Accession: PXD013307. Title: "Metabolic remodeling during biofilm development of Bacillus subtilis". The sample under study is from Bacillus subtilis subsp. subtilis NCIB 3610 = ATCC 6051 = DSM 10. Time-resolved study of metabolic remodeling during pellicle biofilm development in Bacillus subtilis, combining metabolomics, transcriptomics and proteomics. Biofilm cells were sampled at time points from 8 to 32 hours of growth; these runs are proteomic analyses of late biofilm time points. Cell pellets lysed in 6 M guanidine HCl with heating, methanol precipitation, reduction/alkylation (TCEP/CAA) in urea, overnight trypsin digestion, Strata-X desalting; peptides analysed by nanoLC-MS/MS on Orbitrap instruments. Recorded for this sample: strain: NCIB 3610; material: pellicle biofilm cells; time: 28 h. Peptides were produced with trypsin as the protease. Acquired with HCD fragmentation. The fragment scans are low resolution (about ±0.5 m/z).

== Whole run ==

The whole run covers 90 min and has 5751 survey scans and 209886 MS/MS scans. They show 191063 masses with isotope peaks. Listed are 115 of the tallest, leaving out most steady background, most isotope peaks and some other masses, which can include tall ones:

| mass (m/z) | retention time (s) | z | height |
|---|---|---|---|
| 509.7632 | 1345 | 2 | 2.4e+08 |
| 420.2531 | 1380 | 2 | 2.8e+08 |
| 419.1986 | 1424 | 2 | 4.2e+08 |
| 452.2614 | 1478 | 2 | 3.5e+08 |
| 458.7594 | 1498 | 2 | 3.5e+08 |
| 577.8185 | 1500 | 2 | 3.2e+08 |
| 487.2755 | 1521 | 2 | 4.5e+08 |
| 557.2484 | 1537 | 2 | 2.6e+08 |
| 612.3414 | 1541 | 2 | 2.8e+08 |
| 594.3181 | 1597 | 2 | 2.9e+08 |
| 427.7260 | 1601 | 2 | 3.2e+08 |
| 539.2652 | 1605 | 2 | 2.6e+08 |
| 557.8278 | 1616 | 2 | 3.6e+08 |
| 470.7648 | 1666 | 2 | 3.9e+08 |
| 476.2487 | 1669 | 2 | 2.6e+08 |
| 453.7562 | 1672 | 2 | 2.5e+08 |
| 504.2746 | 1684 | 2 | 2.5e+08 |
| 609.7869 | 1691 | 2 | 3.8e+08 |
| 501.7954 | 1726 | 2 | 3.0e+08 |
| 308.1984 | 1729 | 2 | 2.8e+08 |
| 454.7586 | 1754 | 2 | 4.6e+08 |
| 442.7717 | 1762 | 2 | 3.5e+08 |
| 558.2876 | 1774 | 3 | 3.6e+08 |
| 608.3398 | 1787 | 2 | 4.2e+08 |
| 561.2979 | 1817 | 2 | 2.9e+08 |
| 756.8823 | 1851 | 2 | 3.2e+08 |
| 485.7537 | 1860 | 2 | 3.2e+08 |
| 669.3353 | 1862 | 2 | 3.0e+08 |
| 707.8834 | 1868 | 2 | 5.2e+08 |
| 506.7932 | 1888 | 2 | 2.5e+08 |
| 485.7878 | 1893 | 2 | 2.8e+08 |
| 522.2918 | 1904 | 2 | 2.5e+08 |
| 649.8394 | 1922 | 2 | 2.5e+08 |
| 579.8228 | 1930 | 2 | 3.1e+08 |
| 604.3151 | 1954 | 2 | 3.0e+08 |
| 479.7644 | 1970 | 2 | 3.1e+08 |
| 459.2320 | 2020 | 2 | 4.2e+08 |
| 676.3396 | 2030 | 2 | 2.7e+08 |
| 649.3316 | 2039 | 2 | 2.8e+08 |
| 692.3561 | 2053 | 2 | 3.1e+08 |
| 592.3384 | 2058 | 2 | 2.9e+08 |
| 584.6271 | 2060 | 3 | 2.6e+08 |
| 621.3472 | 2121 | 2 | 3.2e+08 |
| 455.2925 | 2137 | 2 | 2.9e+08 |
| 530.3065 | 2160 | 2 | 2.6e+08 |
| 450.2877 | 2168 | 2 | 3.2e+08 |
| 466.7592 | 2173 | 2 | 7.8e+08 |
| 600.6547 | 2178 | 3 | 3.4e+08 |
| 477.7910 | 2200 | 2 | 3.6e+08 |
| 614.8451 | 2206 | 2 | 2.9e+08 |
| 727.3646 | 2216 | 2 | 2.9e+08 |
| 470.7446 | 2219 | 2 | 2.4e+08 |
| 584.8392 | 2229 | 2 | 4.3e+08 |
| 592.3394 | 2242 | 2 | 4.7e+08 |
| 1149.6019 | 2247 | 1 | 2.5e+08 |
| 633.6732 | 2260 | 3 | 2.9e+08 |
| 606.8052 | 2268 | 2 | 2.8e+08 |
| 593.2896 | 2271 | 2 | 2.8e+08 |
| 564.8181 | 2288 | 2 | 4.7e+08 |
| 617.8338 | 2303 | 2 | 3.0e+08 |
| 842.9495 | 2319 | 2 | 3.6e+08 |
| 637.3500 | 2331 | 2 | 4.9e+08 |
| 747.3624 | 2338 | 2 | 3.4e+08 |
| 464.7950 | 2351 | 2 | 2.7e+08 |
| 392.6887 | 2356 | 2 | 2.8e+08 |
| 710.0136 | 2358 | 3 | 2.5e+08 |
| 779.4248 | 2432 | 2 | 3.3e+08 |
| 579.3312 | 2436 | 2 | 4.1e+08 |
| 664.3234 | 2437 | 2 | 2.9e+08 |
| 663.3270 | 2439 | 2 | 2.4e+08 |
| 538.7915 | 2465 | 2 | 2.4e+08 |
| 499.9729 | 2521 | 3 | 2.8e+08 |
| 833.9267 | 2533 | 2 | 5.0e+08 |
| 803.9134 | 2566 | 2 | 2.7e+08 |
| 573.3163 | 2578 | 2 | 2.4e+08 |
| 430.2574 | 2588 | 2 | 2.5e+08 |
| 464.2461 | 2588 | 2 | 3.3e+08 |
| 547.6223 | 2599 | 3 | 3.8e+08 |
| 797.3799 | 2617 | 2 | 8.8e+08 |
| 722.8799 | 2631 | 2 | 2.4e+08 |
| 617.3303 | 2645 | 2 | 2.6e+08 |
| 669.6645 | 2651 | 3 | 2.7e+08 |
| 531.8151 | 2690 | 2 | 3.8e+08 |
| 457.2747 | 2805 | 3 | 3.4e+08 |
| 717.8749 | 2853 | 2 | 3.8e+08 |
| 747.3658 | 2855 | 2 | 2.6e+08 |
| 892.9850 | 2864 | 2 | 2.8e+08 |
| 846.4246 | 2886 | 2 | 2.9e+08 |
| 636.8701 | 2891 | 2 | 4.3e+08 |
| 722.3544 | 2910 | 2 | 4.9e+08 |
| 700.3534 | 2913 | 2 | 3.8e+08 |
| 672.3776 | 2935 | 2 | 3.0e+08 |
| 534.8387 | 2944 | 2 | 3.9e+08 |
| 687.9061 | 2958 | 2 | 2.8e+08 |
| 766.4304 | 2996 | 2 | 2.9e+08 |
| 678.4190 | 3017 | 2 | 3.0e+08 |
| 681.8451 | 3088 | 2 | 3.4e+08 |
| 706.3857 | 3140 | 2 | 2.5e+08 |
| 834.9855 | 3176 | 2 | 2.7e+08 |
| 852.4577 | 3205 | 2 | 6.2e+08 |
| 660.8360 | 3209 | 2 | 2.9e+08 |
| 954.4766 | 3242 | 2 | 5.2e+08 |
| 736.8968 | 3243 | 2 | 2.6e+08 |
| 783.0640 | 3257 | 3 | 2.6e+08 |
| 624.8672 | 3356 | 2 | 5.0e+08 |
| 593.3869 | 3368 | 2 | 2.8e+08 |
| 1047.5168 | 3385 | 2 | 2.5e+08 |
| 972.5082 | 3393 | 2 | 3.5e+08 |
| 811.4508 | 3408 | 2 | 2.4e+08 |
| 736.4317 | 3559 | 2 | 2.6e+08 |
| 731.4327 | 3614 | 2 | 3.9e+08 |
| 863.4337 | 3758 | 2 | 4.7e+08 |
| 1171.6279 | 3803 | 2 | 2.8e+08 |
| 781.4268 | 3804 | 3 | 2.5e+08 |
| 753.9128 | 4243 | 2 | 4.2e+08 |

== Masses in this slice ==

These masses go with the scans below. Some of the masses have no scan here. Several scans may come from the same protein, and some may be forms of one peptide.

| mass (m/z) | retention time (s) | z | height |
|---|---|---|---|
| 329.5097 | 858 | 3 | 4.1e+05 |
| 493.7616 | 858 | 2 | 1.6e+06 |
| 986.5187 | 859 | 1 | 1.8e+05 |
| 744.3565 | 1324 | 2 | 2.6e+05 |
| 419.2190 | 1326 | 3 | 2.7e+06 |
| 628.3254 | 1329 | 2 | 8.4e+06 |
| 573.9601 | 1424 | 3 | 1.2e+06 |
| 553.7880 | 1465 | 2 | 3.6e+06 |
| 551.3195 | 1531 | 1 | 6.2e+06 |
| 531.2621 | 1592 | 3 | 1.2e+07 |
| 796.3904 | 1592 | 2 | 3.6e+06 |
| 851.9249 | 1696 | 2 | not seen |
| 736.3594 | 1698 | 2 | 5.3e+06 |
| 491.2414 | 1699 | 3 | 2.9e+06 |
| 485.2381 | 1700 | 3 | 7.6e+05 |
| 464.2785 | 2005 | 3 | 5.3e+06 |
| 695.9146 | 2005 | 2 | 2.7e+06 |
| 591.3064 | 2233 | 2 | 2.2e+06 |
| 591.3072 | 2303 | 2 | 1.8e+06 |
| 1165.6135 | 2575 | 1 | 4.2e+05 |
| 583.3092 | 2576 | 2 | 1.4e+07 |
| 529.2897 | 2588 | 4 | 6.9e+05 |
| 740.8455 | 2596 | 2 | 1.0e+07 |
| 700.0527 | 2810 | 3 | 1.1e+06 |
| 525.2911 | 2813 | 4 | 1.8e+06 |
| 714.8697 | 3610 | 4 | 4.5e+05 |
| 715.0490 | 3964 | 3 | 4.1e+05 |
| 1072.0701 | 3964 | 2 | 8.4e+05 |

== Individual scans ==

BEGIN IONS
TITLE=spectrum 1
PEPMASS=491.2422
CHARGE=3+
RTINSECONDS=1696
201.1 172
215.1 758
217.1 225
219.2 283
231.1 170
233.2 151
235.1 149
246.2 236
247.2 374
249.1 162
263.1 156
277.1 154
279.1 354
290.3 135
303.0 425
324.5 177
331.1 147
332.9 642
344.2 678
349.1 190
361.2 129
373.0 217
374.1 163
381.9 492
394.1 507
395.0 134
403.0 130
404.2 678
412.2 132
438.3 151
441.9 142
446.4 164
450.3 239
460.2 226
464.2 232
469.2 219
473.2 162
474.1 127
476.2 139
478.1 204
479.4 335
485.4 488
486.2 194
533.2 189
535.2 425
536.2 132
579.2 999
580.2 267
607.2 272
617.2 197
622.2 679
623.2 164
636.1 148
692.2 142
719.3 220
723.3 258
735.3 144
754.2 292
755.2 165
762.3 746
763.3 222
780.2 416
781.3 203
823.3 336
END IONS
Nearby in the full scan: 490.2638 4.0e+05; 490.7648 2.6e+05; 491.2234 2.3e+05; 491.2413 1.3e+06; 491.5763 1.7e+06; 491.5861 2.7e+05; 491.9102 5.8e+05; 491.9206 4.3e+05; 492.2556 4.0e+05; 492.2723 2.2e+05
Sequence: GKYDDIGTSMTGVK (confident, 99%)
From: Glycine betaine-binding protein OpuAC (opuAC, P46922)
Peak annotations: y2 at 246.2 | b5^2+ at 290.3 | y3 at 303.0 | b3-H2O at 331.1 | b3 at 349.1 | y4 at 404.2 | b4 at 464.2 | b9^2+ at 469.2 | precursor-H2O^3+ at 485.4 | y5 at 535.2 | y5 isotope at 536.2 | b5 at 579.2 | b5 isotope at 580.2 | y6 at 622.2 | y6 isotope at 623.2 | b6 at 692.2 | y7 at 723.3 | y8 at 780.2 | y8 isotope at 781.3

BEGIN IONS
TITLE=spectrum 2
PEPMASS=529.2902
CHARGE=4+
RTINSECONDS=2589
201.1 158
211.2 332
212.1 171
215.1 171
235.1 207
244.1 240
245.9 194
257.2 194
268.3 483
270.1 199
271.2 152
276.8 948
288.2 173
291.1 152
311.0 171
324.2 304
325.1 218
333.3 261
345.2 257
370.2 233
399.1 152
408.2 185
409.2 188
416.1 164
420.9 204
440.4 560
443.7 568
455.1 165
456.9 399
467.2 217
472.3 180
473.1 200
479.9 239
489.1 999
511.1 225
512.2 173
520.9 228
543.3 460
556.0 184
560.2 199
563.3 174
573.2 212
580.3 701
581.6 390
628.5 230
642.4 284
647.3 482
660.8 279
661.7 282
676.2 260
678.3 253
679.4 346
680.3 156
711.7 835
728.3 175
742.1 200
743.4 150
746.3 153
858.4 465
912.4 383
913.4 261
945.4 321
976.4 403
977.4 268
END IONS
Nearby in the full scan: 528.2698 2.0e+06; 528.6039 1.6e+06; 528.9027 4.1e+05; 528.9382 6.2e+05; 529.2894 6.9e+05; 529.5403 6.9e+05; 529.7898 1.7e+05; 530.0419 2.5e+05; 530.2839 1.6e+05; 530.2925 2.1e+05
Sequence: KKPIIITGWTPHWM[Oxidation]FSR (confident, 99%)
From: Glycine betaine-binding protein OpuAC (opuAC, P46922)
Peak annotations: y2-H2O at 244.1 | b2 at 257.2 | y3 at 409.2 | y6^2+ at 440.4 | b4 at 467.2 | b5 at 580.3 | y10^2+ at 660.8 | y11^2+ at 711.7 | y5 at 742.1 | y7 at 976.4 | y7 isotope at 977.4

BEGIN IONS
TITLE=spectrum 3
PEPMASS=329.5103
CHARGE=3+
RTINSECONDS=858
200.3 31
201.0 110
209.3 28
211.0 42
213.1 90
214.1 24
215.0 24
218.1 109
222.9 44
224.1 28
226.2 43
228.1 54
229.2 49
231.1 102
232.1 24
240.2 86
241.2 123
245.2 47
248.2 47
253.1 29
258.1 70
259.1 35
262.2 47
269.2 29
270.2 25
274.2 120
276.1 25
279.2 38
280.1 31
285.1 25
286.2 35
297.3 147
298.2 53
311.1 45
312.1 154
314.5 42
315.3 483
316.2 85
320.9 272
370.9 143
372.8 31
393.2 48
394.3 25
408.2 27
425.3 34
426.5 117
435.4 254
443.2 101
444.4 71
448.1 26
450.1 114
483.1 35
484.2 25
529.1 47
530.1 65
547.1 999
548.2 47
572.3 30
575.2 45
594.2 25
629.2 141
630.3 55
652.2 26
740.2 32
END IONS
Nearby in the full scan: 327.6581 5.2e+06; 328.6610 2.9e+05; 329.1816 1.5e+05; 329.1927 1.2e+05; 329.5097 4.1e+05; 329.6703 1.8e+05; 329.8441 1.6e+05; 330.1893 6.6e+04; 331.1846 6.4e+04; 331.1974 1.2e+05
Sequence: VEEGEKPAK (confident, 99%)
From: Glycine betaine-binding protein OpuAC (opuAC, P46922)
Peak annotations: a2 or y2-NH3 at 201.0 | y2 at 218.1 | y3-H2O at 297.3 | y3 or y6^2+ at 315.3 | y7-H2O^2+ at 370.9 | y8-H2O^2+ at 435.4 | y4 at 443.2 | y5 at 572.3 | y6 at 629.2 | y6 isotope at 630.3

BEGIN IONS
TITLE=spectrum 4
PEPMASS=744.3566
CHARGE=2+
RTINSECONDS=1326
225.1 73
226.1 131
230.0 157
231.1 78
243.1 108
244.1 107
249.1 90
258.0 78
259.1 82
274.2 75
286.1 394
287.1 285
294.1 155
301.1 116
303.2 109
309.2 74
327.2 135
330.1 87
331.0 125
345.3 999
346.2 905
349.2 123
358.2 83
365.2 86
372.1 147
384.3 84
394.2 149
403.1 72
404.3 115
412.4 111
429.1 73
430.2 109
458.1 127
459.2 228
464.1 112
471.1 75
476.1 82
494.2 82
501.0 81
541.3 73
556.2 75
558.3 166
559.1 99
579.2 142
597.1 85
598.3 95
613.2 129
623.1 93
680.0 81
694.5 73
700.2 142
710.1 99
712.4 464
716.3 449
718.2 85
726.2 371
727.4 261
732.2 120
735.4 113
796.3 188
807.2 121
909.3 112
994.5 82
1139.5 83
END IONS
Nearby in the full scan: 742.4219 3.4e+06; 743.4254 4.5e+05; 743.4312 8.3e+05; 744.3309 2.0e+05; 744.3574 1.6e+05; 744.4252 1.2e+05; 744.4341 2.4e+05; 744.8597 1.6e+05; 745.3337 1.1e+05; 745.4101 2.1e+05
Relative to scan 1, the neutral mass is about 15.99 Da heavier. Shared peaks include scan 1's b3, b4, b5, y3 and y4. Moved by the same mass: scan 1's y8 to 796.3.
Sequence: GKYDDIGTSM[Oxidation]TGVK (confident, 99%)
From: Glycine betaine-binding protein OpuAC (opuAC, P46922)
Peak annotations: y3-NH3 at 286.1 | y3 at 303.2 | b3-H2O at 331.0 | b3 at 349.2 | y4 at 404.3 | b4 at 464.1 | b5 at 579.2 | y13^2+ at 716.3 | b7-NH3 at 732.2 | precursor-H2O^2+ at 735.4 | y8 at 796.3 | y9 at 909.3 | y11 at 1139.5

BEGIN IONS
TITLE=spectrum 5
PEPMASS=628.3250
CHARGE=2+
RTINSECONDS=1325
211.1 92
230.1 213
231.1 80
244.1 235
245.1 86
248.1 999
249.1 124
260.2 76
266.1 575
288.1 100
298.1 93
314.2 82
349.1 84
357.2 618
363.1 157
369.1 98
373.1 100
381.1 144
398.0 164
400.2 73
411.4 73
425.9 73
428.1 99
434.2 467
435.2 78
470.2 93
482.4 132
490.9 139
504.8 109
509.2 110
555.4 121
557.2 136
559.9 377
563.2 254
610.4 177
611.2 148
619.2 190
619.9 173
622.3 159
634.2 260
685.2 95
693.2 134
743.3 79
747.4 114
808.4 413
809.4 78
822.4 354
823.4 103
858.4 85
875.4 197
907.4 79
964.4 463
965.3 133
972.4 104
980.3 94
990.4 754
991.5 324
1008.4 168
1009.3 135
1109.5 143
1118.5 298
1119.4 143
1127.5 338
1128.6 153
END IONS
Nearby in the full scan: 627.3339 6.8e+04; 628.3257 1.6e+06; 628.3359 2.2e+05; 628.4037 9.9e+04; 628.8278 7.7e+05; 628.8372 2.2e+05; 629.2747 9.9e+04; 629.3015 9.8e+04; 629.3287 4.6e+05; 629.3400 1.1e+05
Sequence: HKDQIAEWTK (confident, 99%)
From: Glycine betaine-binding protein OpuAC (opuAC, P46922)
Peak annotations: y2-H2O at 230.1 | y2 at 248.1 | b2 at 266.1 | b3-H2O at 363.1 | b3 at 381.1 | y3 at 434.2 | y3 isotope at 435.2 | b4 at 509.2 | b9^2+ at 555.4 | y9^2+ at 559.9 | y4 at 563.2 | precursor-H2O^2+ at 619.2 | b5 at 622.3 | y5 at 634.2 | b6 at 693.2 | y6 at 747.4 | b7 at 822.4 | b7 isotope at 823.4 | y7-NH3 at 858.4 | y7 at 875.4 | y8-H2O at 972.4 | y8 at 990.4 | y8 isotope at 991.5 | b8 at 1008.4 | b8 isotope at 1009.3 | b9 at 1109.5 | y9 at 1118.5 | y9 isotope at 1119.4

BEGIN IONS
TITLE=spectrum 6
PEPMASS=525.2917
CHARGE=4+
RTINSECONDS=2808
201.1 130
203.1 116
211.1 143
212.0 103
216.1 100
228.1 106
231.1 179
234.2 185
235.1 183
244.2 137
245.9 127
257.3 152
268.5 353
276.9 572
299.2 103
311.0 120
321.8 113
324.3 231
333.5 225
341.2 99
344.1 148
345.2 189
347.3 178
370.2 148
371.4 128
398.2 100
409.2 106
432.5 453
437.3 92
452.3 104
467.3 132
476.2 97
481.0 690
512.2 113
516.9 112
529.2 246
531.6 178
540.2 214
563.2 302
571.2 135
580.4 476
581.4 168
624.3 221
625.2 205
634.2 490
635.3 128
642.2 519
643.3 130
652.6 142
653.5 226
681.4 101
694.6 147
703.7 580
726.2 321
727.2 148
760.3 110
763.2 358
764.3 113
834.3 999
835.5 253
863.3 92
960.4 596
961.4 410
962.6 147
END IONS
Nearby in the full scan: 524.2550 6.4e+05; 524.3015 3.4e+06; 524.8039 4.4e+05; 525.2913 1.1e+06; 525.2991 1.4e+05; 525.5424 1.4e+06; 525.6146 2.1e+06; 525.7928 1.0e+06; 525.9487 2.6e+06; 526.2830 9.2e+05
Against scan 2, the neutral mass is about 15.99 Da lighter. Recurring here: that scan's b2, b4, b5 and y3. Moved by the same mass, divided by the ion's charge: that scan's y5 to 726.2, y7 to 960.4, y11^2+ to 703.7.
Sequence: KKPIIITGWTPHWMFSR (confident, 99%)
From: Glycine betaine-binding protein OpuAC (opuAC, P46922)
Peak annotations: b4^2+ at 234.2 | b2 at 257.3 | b6^2+ at 347.3 | y3 at 409.2 | b4 at 467.3 | y7^2+ at 481.0 | y8^2+ at 531.6 | y4 at 540.2 | b5 at 580.4 | b5 isotope at 581.4 | y9^2+ at 624.3 | b16^3+ at 642.2 | y11^2+ at 703.7 | y5 at 726.2 | y5 isotope at 727.2 | y6 at 863.3 | y7 at 960.4 | y7 isotope at 961.4

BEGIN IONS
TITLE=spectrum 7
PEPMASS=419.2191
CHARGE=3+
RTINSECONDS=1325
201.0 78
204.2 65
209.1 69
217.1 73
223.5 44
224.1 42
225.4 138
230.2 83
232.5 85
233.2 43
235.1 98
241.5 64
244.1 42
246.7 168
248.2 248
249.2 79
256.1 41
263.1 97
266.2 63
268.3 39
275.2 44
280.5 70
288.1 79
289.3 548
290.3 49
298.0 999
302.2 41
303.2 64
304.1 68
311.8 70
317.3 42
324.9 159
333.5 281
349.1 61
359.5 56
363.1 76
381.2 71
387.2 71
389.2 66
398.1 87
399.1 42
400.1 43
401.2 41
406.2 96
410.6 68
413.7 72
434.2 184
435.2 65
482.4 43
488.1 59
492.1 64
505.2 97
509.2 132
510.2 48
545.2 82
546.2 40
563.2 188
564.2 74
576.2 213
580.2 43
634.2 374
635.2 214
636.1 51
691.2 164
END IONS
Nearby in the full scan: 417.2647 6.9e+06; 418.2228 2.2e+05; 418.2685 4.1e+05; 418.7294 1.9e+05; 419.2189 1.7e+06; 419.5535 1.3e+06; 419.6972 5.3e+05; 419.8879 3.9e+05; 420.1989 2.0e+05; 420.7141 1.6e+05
Same neutral mass as scan 5, at another charge and at about the same time. Recurring here: that scan's b3, b4, y2, y3, y4 and y5.
Sequence: HKDQIAEWTK (confident, 99%)
From: Glycine betaine-binding protein OpuAC (opuAC, P46922)
Peak annotations: y2-H2O at 230.2 | y2 at 248.2 | b3-H2O at 363.1 | b3 at 381.2 | y3 at 434.2 | y3 isotope at 435.2 | b4-NH3 at 492.1 | b8^2+ at 505.2 | b4 at 509.2 | b4 isotope at 510.2 | y4-H2O at 545.2 | y4 at 563.2 | y4 isotope at 564.2 | y5 at 634.2

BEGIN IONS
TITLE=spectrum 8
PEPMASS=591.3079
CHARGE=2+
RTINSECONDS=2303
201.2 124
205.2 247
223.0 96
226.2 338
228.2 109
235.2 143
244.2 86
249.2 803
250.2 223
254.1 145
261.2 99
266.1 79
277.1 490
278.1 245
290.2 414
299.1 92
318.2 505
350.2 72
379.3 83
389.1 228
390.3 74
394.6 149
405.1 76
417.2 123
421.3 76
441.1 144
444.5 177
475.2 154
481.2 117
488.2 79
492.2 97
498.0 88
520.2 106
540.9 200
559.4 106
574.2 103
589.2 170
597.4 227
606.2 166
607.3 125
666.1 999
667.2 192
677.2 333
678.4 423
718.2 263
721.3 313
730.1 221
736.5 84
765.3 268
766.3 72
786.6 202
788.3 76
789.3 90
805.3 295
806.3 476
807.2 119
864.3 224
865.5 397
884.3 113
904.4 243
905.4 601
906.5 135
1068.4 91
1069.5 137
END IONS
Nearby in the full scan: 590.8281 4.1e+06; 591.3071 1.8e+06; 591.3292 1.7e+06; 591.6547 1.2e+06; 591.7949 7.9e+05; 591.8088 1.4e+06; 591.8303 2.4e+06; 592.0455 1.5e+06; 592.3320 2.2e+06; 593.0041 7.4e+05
Sequence: M[Oxidation]GLVVPQYMK (confident, 99%)
From: Glycine betaine-binding protein OpuAC (opuAC, P46922)
Peak annotations: b2 at 205.2 | a3 at 290.2 | b3 at 318.2 | a4 at 389.1 | b4 at 417.2 | y3 at 441.1 | a5 at 488.2 | y5 at 666.1 | y5 isotope at 667.2 | y6 at 765.3 | y6 isotope at 766.3 | y7 at 864.3 | b8 at 904.4

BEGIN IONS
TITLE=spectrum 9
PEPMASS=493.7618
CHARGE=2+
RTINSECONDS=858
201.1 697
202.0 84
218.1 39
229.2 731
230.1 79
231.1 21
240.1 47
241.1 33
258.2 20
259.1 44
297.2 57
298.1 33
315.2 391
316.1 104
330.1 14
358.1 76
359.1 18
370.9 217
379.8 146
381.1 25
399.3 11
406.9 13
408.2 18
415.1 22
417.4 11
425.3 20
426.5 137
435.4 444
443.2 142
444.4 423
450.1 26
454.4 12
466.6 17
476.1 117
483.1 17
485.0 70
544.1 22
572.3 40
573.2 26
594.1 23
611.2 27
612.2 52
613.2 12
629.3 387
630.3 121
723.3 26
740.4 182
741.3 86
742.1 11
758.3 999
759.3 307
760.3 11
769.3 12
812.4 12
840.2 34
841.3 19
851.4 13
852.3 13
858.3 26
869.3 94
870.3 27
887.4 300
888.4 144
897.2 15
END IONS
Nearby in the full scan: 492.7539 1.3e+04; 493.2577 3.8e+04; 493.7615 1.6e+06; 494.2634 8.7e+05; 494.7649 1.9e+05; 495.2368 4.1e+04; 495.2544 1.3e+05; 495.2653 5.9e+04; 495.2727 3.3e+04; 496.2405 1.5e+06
The same neutral mass as scan 3, in a different charge state and at about the same time. Recurring here: that scan's y2, y4, y5 and y6.
Sequence: VEEGEKPAK (confident, 99%)
From: Glycine betaine-binding protein OpuAC (opuAC, P46922)
Peak annotations: a2 at 201.1 | y2 at 218.1 | b2 at 229.2 | y3-H2O at 297.2 | y3 at 315.2 | b3 at 358.1 | b3 isotope at 359.1 | y7-H2O^2+ at 370.9 | y7^2+ at 379.8 | b4 at 415.1 | y4-H2O at 425.3 | y4 at 443.2 | y8^2+ at 444.4 | b5 at 544.1 | y5 at 572.3 | y6-H2O at 611.2 | y6 at 629.3 | y6 isotope at 630.3 | y7-H2O at 740.4 | y7 at 758.3 | y7 isotope at 759.3 | b7 at 769.3 | b8 at 840.2 | b8 isotope at 841.3 | y8-H2O at 869.3 | y8 at 887.4 | y8 isotope at 888.4

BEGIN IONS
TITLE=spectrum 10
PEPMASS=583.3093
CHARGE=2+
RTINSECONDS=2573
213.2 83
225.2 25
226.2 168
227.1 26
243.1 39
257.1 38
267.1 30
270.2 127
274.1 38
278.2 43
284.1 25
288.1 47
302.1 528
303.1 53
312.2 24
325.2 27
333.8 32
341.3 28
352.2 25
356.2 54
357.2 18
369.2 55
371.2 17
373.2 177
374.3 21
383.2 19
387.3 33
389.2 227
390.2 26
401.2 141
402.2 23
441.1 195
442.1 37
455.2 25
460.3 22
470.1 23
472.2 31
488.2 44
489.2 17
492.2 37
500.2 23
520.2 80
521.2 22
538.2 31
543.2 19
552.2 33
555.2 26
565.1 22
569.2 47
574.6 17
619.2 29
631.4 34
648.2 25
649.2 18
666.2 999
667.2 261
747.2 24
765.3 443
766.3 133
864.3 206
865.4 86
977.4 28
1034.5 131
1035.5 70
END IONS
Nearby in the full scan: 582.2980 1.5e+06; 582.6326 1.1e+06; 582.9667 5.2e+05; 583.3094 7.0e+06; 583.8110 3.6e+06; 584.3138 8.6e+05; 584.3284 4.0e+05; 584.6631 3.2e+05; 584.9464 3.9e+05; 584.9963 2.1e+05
Compared with scan 8, the neutral mass is about 16.00 Da lighter. Shared peaks include scan 8's y3, y5, y6 and y7. Moved by the same mass: scan 8's b3 to 302.1, b4 to 401.2.
Sequence: MGLVVPQYMK (confident, 99%)
From: Glycine betaine-binding protein OpuAC (opuAC, P46922)
Peak annotations: a3 at 274.1 | y2 at 278.2 | b3-H2O at 284.1 | b3 at 302.1 | a4 at 373.2 | b4-H2O at 383.2 | b4 at 401.2 | b4 isotope at 402.2 | y3 at 441.1 | y3 isotope at 442.1 | a5 at 472.2 | b5 at 500.2 | y4-NH3 at 552.2 | y4 at 569.2 | y5 at 666.2 | y5 isotope at 667.2 | y6 at 765.3 | y6 isotope at 766.3 | y7 at 864.3 | y7 isotope at 865.4 | y8 at 977.4 | y9 at 1034.5 | y9 isotope at 1035.5

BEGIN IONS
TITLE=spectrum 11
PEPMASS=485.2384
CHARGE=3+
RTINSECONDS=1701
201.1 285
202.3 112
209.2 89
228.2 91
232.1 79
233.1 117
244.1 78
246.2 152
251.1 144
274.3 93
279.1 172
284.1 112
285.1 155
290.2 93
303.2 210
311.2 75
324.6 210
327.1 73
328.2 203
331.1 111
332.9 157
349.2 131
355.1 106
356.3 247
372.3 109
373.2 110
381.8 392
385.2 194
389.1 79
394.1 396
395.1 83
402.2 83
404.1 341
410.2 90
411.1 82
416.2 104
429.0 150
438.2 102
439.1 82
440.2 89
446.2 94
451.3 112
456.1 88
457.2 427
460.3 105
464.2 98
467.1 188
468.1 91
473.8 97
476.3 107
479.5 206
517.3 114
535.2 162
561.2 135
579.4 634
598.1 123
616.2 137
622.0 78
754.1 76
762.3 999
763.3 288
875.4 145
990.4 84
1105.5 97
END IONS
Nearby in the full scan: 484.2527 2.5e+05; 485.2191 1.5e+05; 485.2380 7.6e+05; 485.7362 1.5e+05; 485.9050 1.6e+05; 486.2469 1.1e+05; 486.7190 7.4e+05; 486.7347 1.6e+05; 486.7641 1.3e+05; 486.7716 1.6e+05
Against scan 1, this peptide measures about 18.01 Da lighter. Shared peaks include scan 1's b3, b4, b5, b5^2+, y2, y3, y4 and y5. Moved by the same mass, divided by the ion's charge: that scan's b9^2+ to 460.3, y8 to 762.3.
Sequence: GKYDDIGT[Dehydrated]SMTGVK (leaning, 80%); or GKYDDIGTS[Dehydrated]MTGVK (doubtful, 5%)
From: Glycine betaine-binding protein OpuAC (opuAC, P46922)
Peak annotations, taking the likeliest candidate: y2-H2O at 228.2 | y2 at 246.2 | y3-H2O at 285.1 | b5^2+ at 290.2 | y3 at 303.2 | b3-H2O at 331.1 | b3 at 349.2 | y8^2+ at 381.8 | y4 at 404.1 | y9^2+ at 438.2 | b4-H2O at 446.2 | b9^2+ at 460.3 | b4 at 464.2 | precursor-H2O^3+ at 479.5 | y5 at 535.2 | b5-H2O at 561.2 | b5 at 579.4 | y8 at 762.3 | y8 isotope at 763.3 | y9 at 875.4 | y10 at 990.4 | y11 at 1105.5

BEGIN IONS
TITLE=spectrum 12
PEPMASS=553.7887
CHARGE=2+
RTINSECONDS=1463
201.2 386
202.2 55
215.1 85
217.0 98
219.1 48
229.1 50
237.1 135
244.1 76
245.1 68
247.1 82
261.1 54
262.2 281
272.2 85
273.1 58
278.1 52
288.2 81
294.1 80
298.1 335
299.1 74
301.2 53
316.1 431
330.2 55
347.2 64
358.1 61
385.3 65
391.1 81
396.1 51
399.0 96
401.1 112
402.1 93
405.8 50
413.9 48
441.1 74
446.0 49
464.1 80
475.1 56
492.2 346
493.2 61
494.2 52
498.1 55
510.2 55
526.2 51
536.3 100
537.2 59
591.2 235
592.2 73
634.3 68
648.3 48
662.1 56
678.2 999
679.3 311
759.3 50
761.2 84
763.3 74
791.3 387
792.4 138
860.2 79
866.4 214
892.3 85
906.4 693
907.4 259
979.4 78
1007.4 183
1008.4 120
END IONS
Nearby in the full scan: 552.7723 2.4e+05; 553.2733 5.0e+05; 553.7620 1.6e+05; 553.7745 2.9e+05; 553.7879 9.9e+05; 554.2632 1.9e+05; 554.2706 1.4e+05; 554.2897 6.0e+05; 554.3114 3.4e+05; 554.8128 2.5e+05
Sequence: VTDISVTESR (confident, 99%)
From: Acylphosphatase (acyP, O35031)
Peak annotations: b2 at 201.2 | y2-H2O at 244.1 | y2 at 262.2 | a3 at 288.2 | b3-H2O at 298.1 | b3 at 316.1 | y3 at 391.1 | a4 at 401.1 | y4-NH3 at 475.1 | y4 at 492.2 | y4 isotope at 493.2 | y5 at 591.2 | y5 isotope at 592.2 | y6 at 678.2 | y6 isotope at 679.3 | y7 at 791.3 | y7 isotope at 792.4 | y8 at 906.4 | y8 isotope at 907.4 | y9 at 1007.4 | y9 isotope at 1008.4

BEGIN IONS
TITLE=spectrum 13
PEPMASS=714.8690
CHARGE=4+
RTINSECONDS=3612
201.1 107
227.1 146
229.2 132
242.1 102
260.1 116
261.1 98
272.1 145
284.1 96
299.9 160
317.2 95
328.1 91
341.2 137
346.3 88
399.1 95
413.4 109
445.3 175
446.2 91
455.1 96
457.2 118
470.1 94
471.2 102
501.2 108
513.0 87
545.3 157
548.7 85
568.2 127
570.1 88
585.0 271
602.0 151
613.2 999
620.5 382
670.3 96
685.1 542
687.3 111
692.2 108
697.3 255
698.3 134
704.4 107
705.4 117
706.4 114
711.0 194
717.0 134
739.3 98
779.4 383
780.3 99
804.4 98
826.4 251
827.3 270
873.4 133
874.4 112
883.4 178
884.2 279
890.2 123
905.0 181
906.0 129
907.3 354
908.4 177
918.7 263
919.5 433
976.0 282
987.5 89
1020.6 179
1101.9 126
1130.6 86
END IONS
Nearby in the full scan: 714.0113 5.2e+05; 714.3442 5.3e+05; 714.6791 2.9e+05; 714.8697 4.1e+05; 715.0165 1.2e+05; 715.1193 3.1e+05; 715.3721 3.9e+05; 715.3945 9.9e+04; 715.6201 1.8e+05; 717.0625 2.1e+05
Sequence: NRDDGRVEILAEGPENALQSFVEAVK (confident, 99%)
From: Acylphosphatase (acyP, O35031)
Peak annotations: y3 at 317.2 | b4 at 501.2 | y5 at 545.3 | b10^2+ at 585.0 | b17^3+ at 613.2 | b11^2+ at 620.5 | b12^2+ at 685.1 | y6 at 692.2 | b6-NH3 at 697.3 | b6-NH3 isotope at 698.3 | y7 at 779.4 | y7 isotope at 780.3 | b15^2+ at 826.4 | b16^2+ at 883.4 | y8 at 907.3 | y8 isotope at 908.4 | y9 at 1020.6

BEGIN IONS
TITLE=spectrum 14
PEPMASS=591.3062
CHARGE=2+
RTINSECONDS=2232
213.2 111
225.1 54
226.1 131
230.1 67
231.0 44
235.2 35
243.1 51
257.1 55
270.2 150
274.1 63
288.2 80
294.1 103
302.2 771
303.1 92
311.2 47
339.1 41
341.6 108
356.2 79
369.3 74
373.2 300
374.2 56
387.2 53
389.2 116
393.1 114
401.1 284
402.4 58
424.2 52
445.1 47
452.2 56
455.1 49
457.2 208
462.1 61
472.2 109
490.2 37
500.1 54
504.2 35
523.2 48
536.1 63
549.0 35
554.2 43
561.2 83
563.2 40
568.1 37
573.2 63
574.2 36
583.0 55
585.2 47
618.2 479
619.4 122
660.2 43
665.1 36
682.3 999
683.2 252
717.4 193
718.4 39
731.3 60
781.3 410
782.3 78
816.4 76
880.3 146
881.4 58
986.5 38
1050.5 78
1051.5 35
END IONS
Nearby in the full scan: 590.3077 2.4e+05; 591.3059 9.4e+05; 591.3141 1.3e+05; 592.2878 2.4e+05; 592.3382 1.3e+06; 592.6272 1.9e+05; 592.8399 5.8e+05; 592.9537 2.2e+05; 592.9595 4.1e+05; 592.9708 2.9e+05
Compared with scan 10, this peptide measures about 15.99 Da heavier. Recurring here: that scan's b3, b4 and b5. Shifted by that mass: scan 10's y2 to 294.1, y3 to 457.2, y4 to 585.2, y5 to 682.3, y6 to 781.3.
Sequence: MGLVVPQYM[Oxidation]K (confident, 99%)
From: Glycine betaine-binding protein OpuAC (opuAC, P46922)
Peak annotations: a3 at 274.1 | y2 at 294.1 | b3 at 302.2 | y5^2+ at 341.6 | a4 at 373.2 | b4 at 401.1 | y3 at 457.2 | a5 at 472.2 | b5 at 500.1 | y4-NH3 at 568.1 | y4 at 585.2 | y5 at 682.3 | y5 isotope at 683.2 | y6 at 781.3 | y6 isotope at 782.3 | y7 at 880.3 | y7 isotope at 881.4 | y9 at 1050.5 | y9 isotope at 1051.5

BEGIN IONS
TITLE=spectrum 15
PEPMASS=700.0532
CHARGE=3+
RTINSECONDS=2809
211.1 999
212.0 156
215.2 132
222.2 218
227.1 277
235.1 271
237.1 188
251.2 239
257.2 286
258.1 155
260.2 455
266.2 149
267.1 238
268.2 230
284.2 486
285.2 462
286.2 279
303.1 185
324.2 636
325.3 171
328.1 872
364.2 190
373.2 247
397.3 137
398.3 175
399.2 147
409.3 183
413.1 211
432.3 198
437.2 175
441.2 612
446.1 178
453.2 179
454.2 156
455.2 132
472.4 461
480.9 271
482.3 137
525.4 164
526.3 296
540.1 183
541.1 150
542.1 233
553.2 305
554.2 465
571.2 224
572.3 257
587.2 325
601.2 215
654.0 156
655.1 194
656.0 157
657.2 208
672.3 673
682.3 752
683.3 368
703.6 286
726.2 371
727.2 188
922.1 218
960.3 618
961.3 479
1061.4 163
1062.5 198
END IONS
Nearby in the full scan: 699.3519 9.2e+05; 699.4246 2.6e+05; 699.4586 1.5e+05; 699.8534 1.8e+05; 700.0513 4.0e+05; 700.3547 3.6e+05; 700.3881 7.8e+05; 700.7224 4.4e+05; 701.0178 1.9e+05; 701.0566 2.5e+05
Same neutral mass as scan 6, at another charge and at about the same time. The peaks in common include scan 6's b2, y3, y4, y5, y7, y7^2+ and y11^2+.
Sequence: KKPIIITGWTPHWMFSR (fairly confident, 90%)
From: Glycine betaine-binding protein OpuAC (opuAC, P46922)
Peak annotations: b2 at 257.2 | y3 at 409.3 | y6^2+ at 432.3 | y7^2+ at 480.9 | y4 at 540.1 | y11^2+ at 703.6 | y5 at 726.2 | y5 isotope at 727.2 | y7 at 960.3 | y7 isotope at 961.3 | y8 at 1061.4

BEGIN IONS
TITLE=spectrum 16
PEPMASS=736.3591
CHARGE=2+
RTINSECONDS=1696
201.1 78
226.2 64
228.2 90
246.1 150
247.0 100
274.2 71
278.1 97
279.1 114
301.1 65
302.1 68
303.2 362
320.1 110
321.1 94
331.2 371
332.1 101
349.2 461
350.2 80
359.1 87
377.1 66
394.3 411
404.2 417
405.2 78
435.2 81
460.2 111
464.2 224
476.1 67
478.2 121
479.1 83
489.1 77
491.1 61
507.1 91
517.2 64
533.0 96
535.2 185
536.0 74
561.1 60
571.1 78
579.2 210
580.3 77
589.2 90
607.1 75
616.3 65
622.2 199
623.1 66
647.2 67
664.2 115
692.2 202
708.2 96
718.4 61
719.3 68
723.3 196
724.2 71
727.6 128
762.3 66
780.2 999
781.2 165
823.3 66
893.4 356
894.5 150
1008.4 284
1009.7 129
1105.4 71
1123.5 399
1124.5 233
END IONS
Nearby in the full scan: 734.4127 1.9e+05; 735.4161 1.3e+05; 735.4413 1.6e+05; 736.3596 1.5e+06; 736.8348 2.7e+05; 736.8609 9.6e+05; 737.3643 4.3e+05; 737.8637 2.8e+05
The same neutral mass as scan 1, at another charge and at about the same time. The peaks in common include that scan's b6, y2, y3, y4, y5, y6, y7 and y8.
Sequence: GKYDDIGTSMTGVK (confident, 99%)
From: Glycine betaine-binding protein OpuAC (opuAC, P46922)
Peak annotations: y2-H2O at 228.2 | y2 at 246.1 | y3 at 303.2 | b3-H2O at 331.2 | b3 at 349.2 | b3 isotope at 350.2 | y4 at 404.2 | y4 isotope at 405.2 | b4 at 464.2 | y5-H2O at 517.2 | y5 at 535.2 | y5 isotope at 536.0 | b5-H2O at 561.1 | b5 at 579.2 | b5 isotope at 580.3 | y6 at 622.2 | y6 isotope at 623.1 | a6 at 664.2 | b6 at 692.2 | y7 at 723.3 | y7 isotope at 724.2 | precursor-H2O^2+ at 727.6 | y8-H2O at 762.3 | y8 at 780.2 | y8 isotope at 781.2 | y9 at 893.4 | y9 isotope at 894.5 | y10 at 1008.4 | y11-H2O at 1105.4 | y11 at 1123.5 | y11 isotope at 1124.5

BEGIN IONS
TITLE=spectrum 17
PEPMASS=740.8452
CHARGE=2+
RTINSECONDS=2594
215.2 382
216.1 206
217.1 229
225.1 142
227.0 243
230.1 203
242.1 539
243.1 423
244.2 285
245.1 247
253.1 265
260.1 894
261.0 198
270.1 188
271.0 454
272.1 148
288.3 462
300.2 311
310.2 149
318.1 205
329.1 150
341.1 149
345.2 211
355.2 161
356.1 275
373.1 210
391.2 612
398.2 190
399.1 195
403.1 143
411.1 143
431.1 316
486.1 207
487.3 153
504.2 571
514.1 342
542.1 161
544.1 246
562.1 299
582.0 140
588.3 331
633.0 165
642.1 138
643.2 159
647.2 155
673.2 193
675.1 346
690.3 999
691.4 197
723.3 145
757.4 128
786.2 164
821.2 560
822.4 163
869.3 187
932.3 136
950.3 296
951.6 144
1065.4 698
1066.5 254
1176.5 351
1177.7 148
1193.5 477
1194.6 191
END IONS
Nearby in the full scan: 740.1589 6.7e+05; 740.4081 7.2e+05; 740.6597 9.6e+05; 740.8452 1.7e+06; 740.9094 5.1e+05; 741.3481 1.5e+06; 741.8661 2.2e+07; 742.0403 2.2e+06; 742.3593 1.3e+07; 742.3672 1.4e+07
Sequence: WTQDEMGEIMIK (confident, 99%)
From: Glycine betaine-binding protein OpuAC (opuAC, P46922)
Peak annotations: y2-H2O at 242.1 | y2 or a2 at 260.1 | b2-H2O at 270.1 | y3-H2O at 373.1 | y3 at 391.2 | b3-H2O at 398.2 | b3-NH3 at 399.1 | y7^2+ at 411.1 | y4 at 504.2 | b4-NH3 at 514.1 | b5-H2O at 642.1 | b5-NH3 at 643.2 | y6 at 690.3 | y6 isotope at 691.4 | y7 at 821.2 | y7 isotope at 822.4 | y8 at 950.3 | y9 at 1065.4 | y9 isotope at 1066.5 | y10 at 1193.5 | y10 isotope at 1194.6

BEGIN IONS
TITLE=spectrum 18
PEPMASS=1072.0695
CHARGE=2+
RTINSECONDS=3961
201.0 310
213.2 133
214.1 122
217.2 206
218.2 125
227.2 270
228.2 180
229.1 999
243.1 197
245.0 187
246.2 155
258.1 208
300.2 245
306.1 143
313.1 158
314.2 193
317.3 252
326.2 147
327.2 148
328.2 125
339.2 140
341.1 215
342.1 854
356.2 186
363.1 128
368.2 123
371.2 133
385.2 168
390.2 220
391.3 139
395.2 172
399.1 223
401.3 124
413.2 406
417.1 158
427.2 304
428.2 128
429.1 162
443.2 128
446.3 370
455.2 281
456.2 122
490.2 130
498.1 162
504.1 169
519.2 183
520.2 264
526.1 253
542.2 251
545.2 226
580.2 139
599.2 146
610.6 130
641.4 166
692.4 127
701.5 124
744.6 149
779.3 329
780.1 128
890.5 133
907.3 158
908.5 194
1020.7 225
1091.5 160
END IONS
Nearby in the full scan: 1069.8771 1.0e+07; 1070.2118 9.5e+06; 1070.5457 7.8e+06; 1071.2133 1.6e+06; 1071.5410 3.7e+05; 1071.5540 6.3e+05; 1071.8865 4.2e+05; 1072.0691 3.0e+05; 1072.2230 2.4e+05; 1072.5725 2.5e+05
Against scan 13, the neutral mass is about 713.32 Da lighter. Shared peaks include that scan's y3, y5, y6, y7, y8 and y9.
Sequence: VEILAEGPENALQSFVEAVK (confident, 99%)
From: Acylphosphatase (acyP, O35031)
Peak annotations: a2 at 201.0 | b2 at 229.1 | y3-NH3 at 300.2 | a3 at 314.2 | y3 at 317.3 | b3 at 342.1 | a4 at 427.2 | y4 at 446.3 | b4 at 455.2 | b5 at 526.1 | y5 at 545.2 | y6 at 692.4 | y7 at 779.3 | y8 at 907.3 | y9 at 1020.7 | y10 at 1091.5

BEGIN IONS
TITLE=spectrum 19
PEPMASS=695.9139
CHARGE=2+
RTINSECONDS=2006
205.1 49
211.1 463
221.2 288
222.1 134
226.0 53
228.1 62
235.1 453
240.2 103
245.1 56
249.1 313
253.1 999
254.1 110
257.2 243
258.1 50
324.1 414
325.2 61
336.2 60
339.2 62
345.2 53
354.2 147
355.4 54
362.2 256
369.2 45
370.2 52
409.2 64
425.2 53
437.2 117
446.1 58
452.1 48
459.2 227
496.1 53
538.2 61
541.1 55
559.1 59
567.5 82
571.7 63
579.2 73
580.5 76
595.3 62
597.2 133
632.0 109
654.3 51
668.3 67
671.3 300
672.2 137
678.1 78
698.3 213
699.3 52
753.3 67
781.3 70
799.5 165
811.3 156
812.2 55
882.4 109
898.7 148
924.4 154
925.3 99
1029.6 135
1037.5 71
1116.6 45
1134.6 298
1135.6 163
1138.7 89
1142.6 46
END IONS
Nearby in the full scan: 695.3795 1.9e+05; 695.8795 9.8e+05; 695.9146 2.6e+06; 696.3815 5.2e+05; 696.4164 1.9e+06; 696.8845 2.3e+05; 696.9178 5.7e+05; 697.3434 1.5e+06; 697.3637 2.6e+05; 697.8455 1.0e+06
Sequence: KKPIIITGWTPH (confident, 99%)
From: Glycine betaine-binding protein OpuAC (opuAC, P46922)
Peak annotations: y2-H2O at 235.1 | b2-NH3 at 240.2 | y2 at 253.1 | b2 at 257.2 | b3 or y3 at 354.2 | y5-H2O at 579.2 | y5 at 597.2 | y11^2+ at 632.0 | y6 at 698.3 | y6 isotope at 699.3 | y7 at 811.3 | y7 isotope at 812.2 | y8 at 924.4 | y8 isotope at 925.3 | y9 at 1037.5 | y10-H2O at 1116.6 | y10 at 1134.6 | y10 isotope at 1135.6 | b10 at 1138.7

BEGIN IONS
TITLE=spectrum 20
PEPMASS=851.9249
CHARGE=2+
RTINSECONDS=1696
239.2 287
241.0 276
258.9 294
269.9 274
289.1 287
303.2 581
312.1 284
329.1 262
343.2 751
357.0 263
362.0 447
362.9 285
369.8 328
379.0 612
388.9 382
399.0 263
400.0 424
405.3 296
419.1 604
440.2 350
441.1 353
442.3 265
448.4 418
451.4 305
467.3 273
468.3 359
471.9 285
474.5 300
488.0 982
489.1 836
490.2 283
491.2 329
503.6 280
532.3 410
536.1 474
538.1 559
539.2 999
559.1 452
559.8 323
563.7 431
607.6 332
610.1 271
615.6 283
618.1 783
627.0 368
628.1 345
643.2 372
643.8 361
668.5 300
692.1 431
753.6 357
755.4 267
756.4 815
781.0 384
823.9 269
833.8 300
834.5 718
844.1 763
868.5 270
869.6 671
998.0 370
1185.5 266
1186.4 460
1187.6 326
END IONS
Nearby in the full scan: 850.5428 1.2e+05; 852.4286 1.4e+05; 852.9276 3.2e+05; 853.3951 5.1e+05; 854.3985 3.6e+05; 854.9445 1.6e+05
Sequence: [Gln->pyro-Glu]-QSYGSAEEIHTITRK (confident, 99%)
From: Glycine betaine-binding protein OpuAC (opuAC, P46922)
Peak annotations: y2 at 303.2 | b3 at 362.0 | b4 at 419.1 | b5-H2O at 488.0 | b6-H2O at 559.1 | y9^2+ at 563.7 | y5 at 618.1 | y6 at 755.4 | y7 at 868.5 | b11 at 1186.4 | b11 isotope at 1187.6

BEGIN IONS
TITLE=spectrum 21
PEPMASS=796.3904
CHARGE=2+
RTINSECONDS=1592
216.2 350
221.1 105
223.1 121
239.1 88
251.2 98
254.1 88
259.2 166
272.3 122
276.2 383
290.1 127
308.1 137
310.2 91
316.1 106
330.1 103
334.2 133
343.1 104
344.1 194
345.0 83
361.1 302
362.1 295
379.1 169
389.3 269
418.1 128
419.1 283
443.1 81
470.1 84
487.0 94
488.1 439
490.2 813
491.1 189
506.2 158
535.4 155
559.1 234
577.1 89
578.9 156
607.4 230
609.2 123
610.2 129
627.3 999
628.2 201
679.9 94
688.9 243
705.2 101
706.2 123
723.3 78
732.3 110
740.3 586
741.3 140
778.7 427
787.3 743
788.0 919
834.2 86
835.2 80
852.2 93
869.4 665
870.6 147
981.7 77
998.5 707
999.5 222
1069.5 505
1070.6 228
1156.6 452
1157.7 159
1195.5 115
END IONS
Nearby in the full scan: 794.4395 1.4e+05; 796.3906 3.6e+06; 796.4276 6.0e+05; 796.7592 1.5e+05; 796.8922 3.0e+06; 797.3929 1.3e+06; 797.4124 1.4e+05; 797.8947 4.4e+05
Sequence: QSYGSAEEIHTITR (confident, 99%)
From: Glycine betaine-binding protein OpuAC (opuAC, P46922)
Peak annotations: b2 at 216.2 | y2-NH3 at 259.2 | y2 at 276.2 | b3-H2O at 361.1 | b3 at 379.1 | y3 at 389.3 | b4-H2O at 418.1 | b4-NH3 at 419.1 | y4 at 490.2 | y4 isotope at 491.1 | b5-NH3 at 506.2 | y9^2+ at 535.4 | b6-NH3 at 577.1 | y10^2+ at 578.9 | y11^2+ at 607.4 | y5 at 627.3 | y5 isotope at 628.2 | y12^2+ at 688.9 | b7-H2O at 705.2 | b7-NH3 at 706.2 | b7 at 723.3 | y13^2+ at 732.3 | y6 at 740.3 | y6 isotope at 741.3 | precursor-H2O^2+ at 787.3 | b8 at 852.2 | y7 at 869.4 | y7 isotope at 870.6 | y8 at 998.5 | y8 isotope at 999.5 | y9 at 1069.5 | y9 isotope at 1070.6 | y10 at 1156.6 | y10 isotope at 1157.7

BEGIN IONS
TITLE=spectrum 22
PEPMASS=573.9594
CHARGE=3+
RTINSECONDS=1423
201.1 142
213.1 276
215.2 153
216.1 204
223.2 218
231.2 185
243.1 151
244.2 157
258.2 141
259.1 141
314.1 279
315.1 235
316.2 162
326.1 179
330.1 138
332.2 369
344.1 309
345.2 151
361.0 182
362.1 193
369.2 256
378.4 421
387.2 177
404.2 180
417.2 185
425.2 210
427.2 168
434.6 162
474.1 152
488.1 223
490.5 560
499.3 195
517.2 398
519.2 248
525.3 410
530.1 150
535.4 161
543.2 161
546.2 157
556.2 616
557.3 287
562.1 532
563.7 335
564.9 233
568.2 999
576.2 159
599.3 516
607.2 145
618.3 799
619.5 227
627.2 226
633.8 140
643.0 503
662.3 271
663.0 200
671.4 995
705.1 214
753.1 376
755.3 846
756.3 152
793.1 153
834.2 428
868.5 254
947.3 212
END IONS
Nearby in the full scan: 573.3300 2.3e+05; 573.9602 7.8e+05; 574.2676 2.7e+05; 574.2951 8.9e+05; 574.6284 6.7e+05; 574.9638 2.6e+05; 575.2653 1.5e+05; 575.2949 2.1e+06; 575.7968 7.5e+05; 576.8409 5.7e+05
Against scan 20, this peptide measures about 17.02 Da heavier. Recurring here: scan 20's y5, y6, y7 and y9^2+.
Sequence: QSYGSAEEIHTITRK (confident, 99%)
From: Glycine betaine-binding protein OpuAC (opuAC, P46922)
Peak annotations: b2 at 216.1 | b7^2+ or b3-NH3 at 362.1 | y6^2+ at 378.4 | y3 at 404.2 | y7^2+ at 434.6 | y8^2+ or y4-H2O at 499.3 | y4 at 517.2 | y9^2+ at 563.7 | precursor-H2O^3+ at 568.2 | b6-H2O at 576.2 | y10^2+ at 599.3 | y5 at 618.3 | y5 isotope at 619.5 | y11^2+ at 643.0 | y12^2+ at 671.4 | y13^2+ at 753.1 | y6 at 755.3 | y6 isotope at 756.3 | y7 at 868.5

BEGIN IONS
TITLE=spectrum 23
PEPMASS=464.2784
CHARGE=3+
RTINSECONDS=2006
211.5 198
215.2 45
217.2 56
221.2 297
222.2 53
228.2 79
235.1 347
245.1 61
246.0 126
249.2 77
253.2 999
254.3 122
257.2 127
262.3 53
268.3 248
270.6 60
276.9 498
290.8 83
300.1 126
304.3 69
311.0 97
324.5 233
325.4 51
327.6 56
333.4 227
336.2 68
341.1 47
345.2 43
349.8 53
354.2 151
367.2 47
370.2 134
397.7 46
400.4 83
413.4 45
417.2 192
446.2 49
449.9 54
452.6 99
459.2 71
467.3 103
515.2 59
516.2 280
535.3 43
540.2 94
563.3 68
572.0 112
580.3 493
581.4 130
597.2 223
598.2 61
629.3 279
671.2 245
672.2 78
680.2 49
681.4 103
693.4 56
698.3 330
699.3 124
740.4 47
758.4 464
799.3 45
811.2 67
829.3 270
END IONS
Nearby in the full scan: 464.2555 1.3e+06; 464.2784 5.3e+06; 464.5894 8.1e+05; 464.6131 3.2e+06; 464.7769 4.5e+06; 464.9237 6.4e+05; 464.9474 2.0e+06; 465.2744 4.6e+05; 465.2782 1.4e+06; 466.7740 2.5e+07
Same neutral mass as scan 19, in a different charge state and at about the same time. Recurring here: scan 19's b2, y2, y5 and y6.
Sequence: KKPIIITGWTPH (confident, 99%)
From: Glycine betaine-binding protein OpuAC (opuAC, P46922)
Peak annotations: y2-H2O at 235.1 | y2 at 253.2 | b2 at 257.2 | y4^2+ at 270.6 | b5^2+ at 290.8 | y6^2+ at 349.8 | b3 or y3 at 354.2 | b4 at 467.3 | y4 at 540.2 | b5-NH3 at 563.3 | b5 at 580.3 | b5 isotope at 581.4 | y5 at 597.2 | y5 isotope at 598.2 | y6-H2O at 680.2 | b6 at 693.4 | y6 at 698.3 | y6 isotope at 699.3

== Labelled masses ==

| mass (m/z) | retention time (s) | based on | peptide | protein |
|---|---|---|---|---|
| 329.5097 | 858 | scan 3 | VEEGEKPAK | opuAC |
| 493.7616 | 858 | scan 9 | VEEGEKPAK | opuAC |
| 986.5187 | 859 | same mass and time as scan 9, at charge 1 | VEEGEKPAK | opuAC |
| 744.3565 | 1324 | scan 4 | GKYDDIGTSM[Oxidation]TGVK | opuAC |
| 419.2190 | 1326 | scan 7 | HKDQIAEWTK | opuAC |
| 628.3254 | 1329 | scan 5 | HKDQIAEWTK | opuAC |
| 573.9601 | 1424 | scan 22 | QSYGSAEEIHTITRK | opuAC |
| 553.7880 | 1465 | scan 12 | VTDISVTESR | acyP |
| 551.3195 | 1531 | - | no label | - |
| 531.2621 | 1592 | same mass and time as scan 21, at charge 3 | QSYGSAEEIHTITR | opuAC |
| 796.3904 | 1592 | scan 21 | QSYGSAEEIHTITR | opuAC |
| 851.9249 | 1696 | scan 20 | [Gln->pyro-Glu]-QSYGSAEEIHTITRK | opuAC |
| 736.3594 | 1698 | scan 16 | GKYDDIGTSMTGVK | opuAC |
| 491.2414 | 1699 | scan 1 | GKYDDIGTSMTGVK | opuAC |
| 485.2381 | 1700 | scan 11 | GKYDDIGT[Dehydrated]SMTGVK (site uncertain) | opuAC |
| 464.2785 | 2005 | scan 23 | KKPIIITGWTPH | opuAC |
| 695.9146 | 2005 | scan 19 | KKPIIITGWTPH | opuAC |
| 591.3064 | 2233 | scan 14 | MGLVVPQYM[Oxidation]K | opuAC |
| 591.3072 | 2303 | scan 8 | M[Oxidation]GLVVPQYMK | opuAC |
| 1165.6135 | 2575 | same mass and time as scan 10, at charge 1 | MGLVVPQYMK | opuAC |
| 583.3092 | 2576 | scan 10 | MGLVVPQYMK | opuAC |
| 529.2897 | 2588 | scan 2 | KKPIIITGWTPHWM[Oxidation]FSR | opuAC |
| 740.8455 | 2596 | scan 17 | WTQDEMGEIMIK | opuAC |
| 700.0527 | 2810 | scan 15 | KKPIIITGWTPHWMFSR | opuAC |
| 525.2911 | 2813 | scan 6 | KKPIIITGWTPHWMFSR | opuAC |
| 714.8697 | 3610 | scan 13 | NRDDGRVEILAEGPENALQSFVEAVK | acyP |
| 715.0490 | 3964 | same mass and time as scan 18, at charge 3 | VEILAEGPENALQSFVEAVK | acyP |
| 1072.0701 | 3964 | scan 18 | VEILAEGPENALQSFVEAVK | acyP |

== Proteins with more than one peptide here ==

- Scans 1, 2, 3, 4, 5, 6, 7, 8, 9, 10, 11, 14, 15, 16, 17, 19, 20, 21, 22 and 23: 9 peptides of Glycine betaine-binding protein OpuAC (opuAC, P46922). These scans cover residues 85-101, 112-126, 144-164, 173-182 and 260-283 of its 293 residues.
- Scans 12, 13 and 18: 3 peptides of Acylphosphatase (acyP, O35031). These scans cover residues 36-61 and 69-78 of its 91 residues.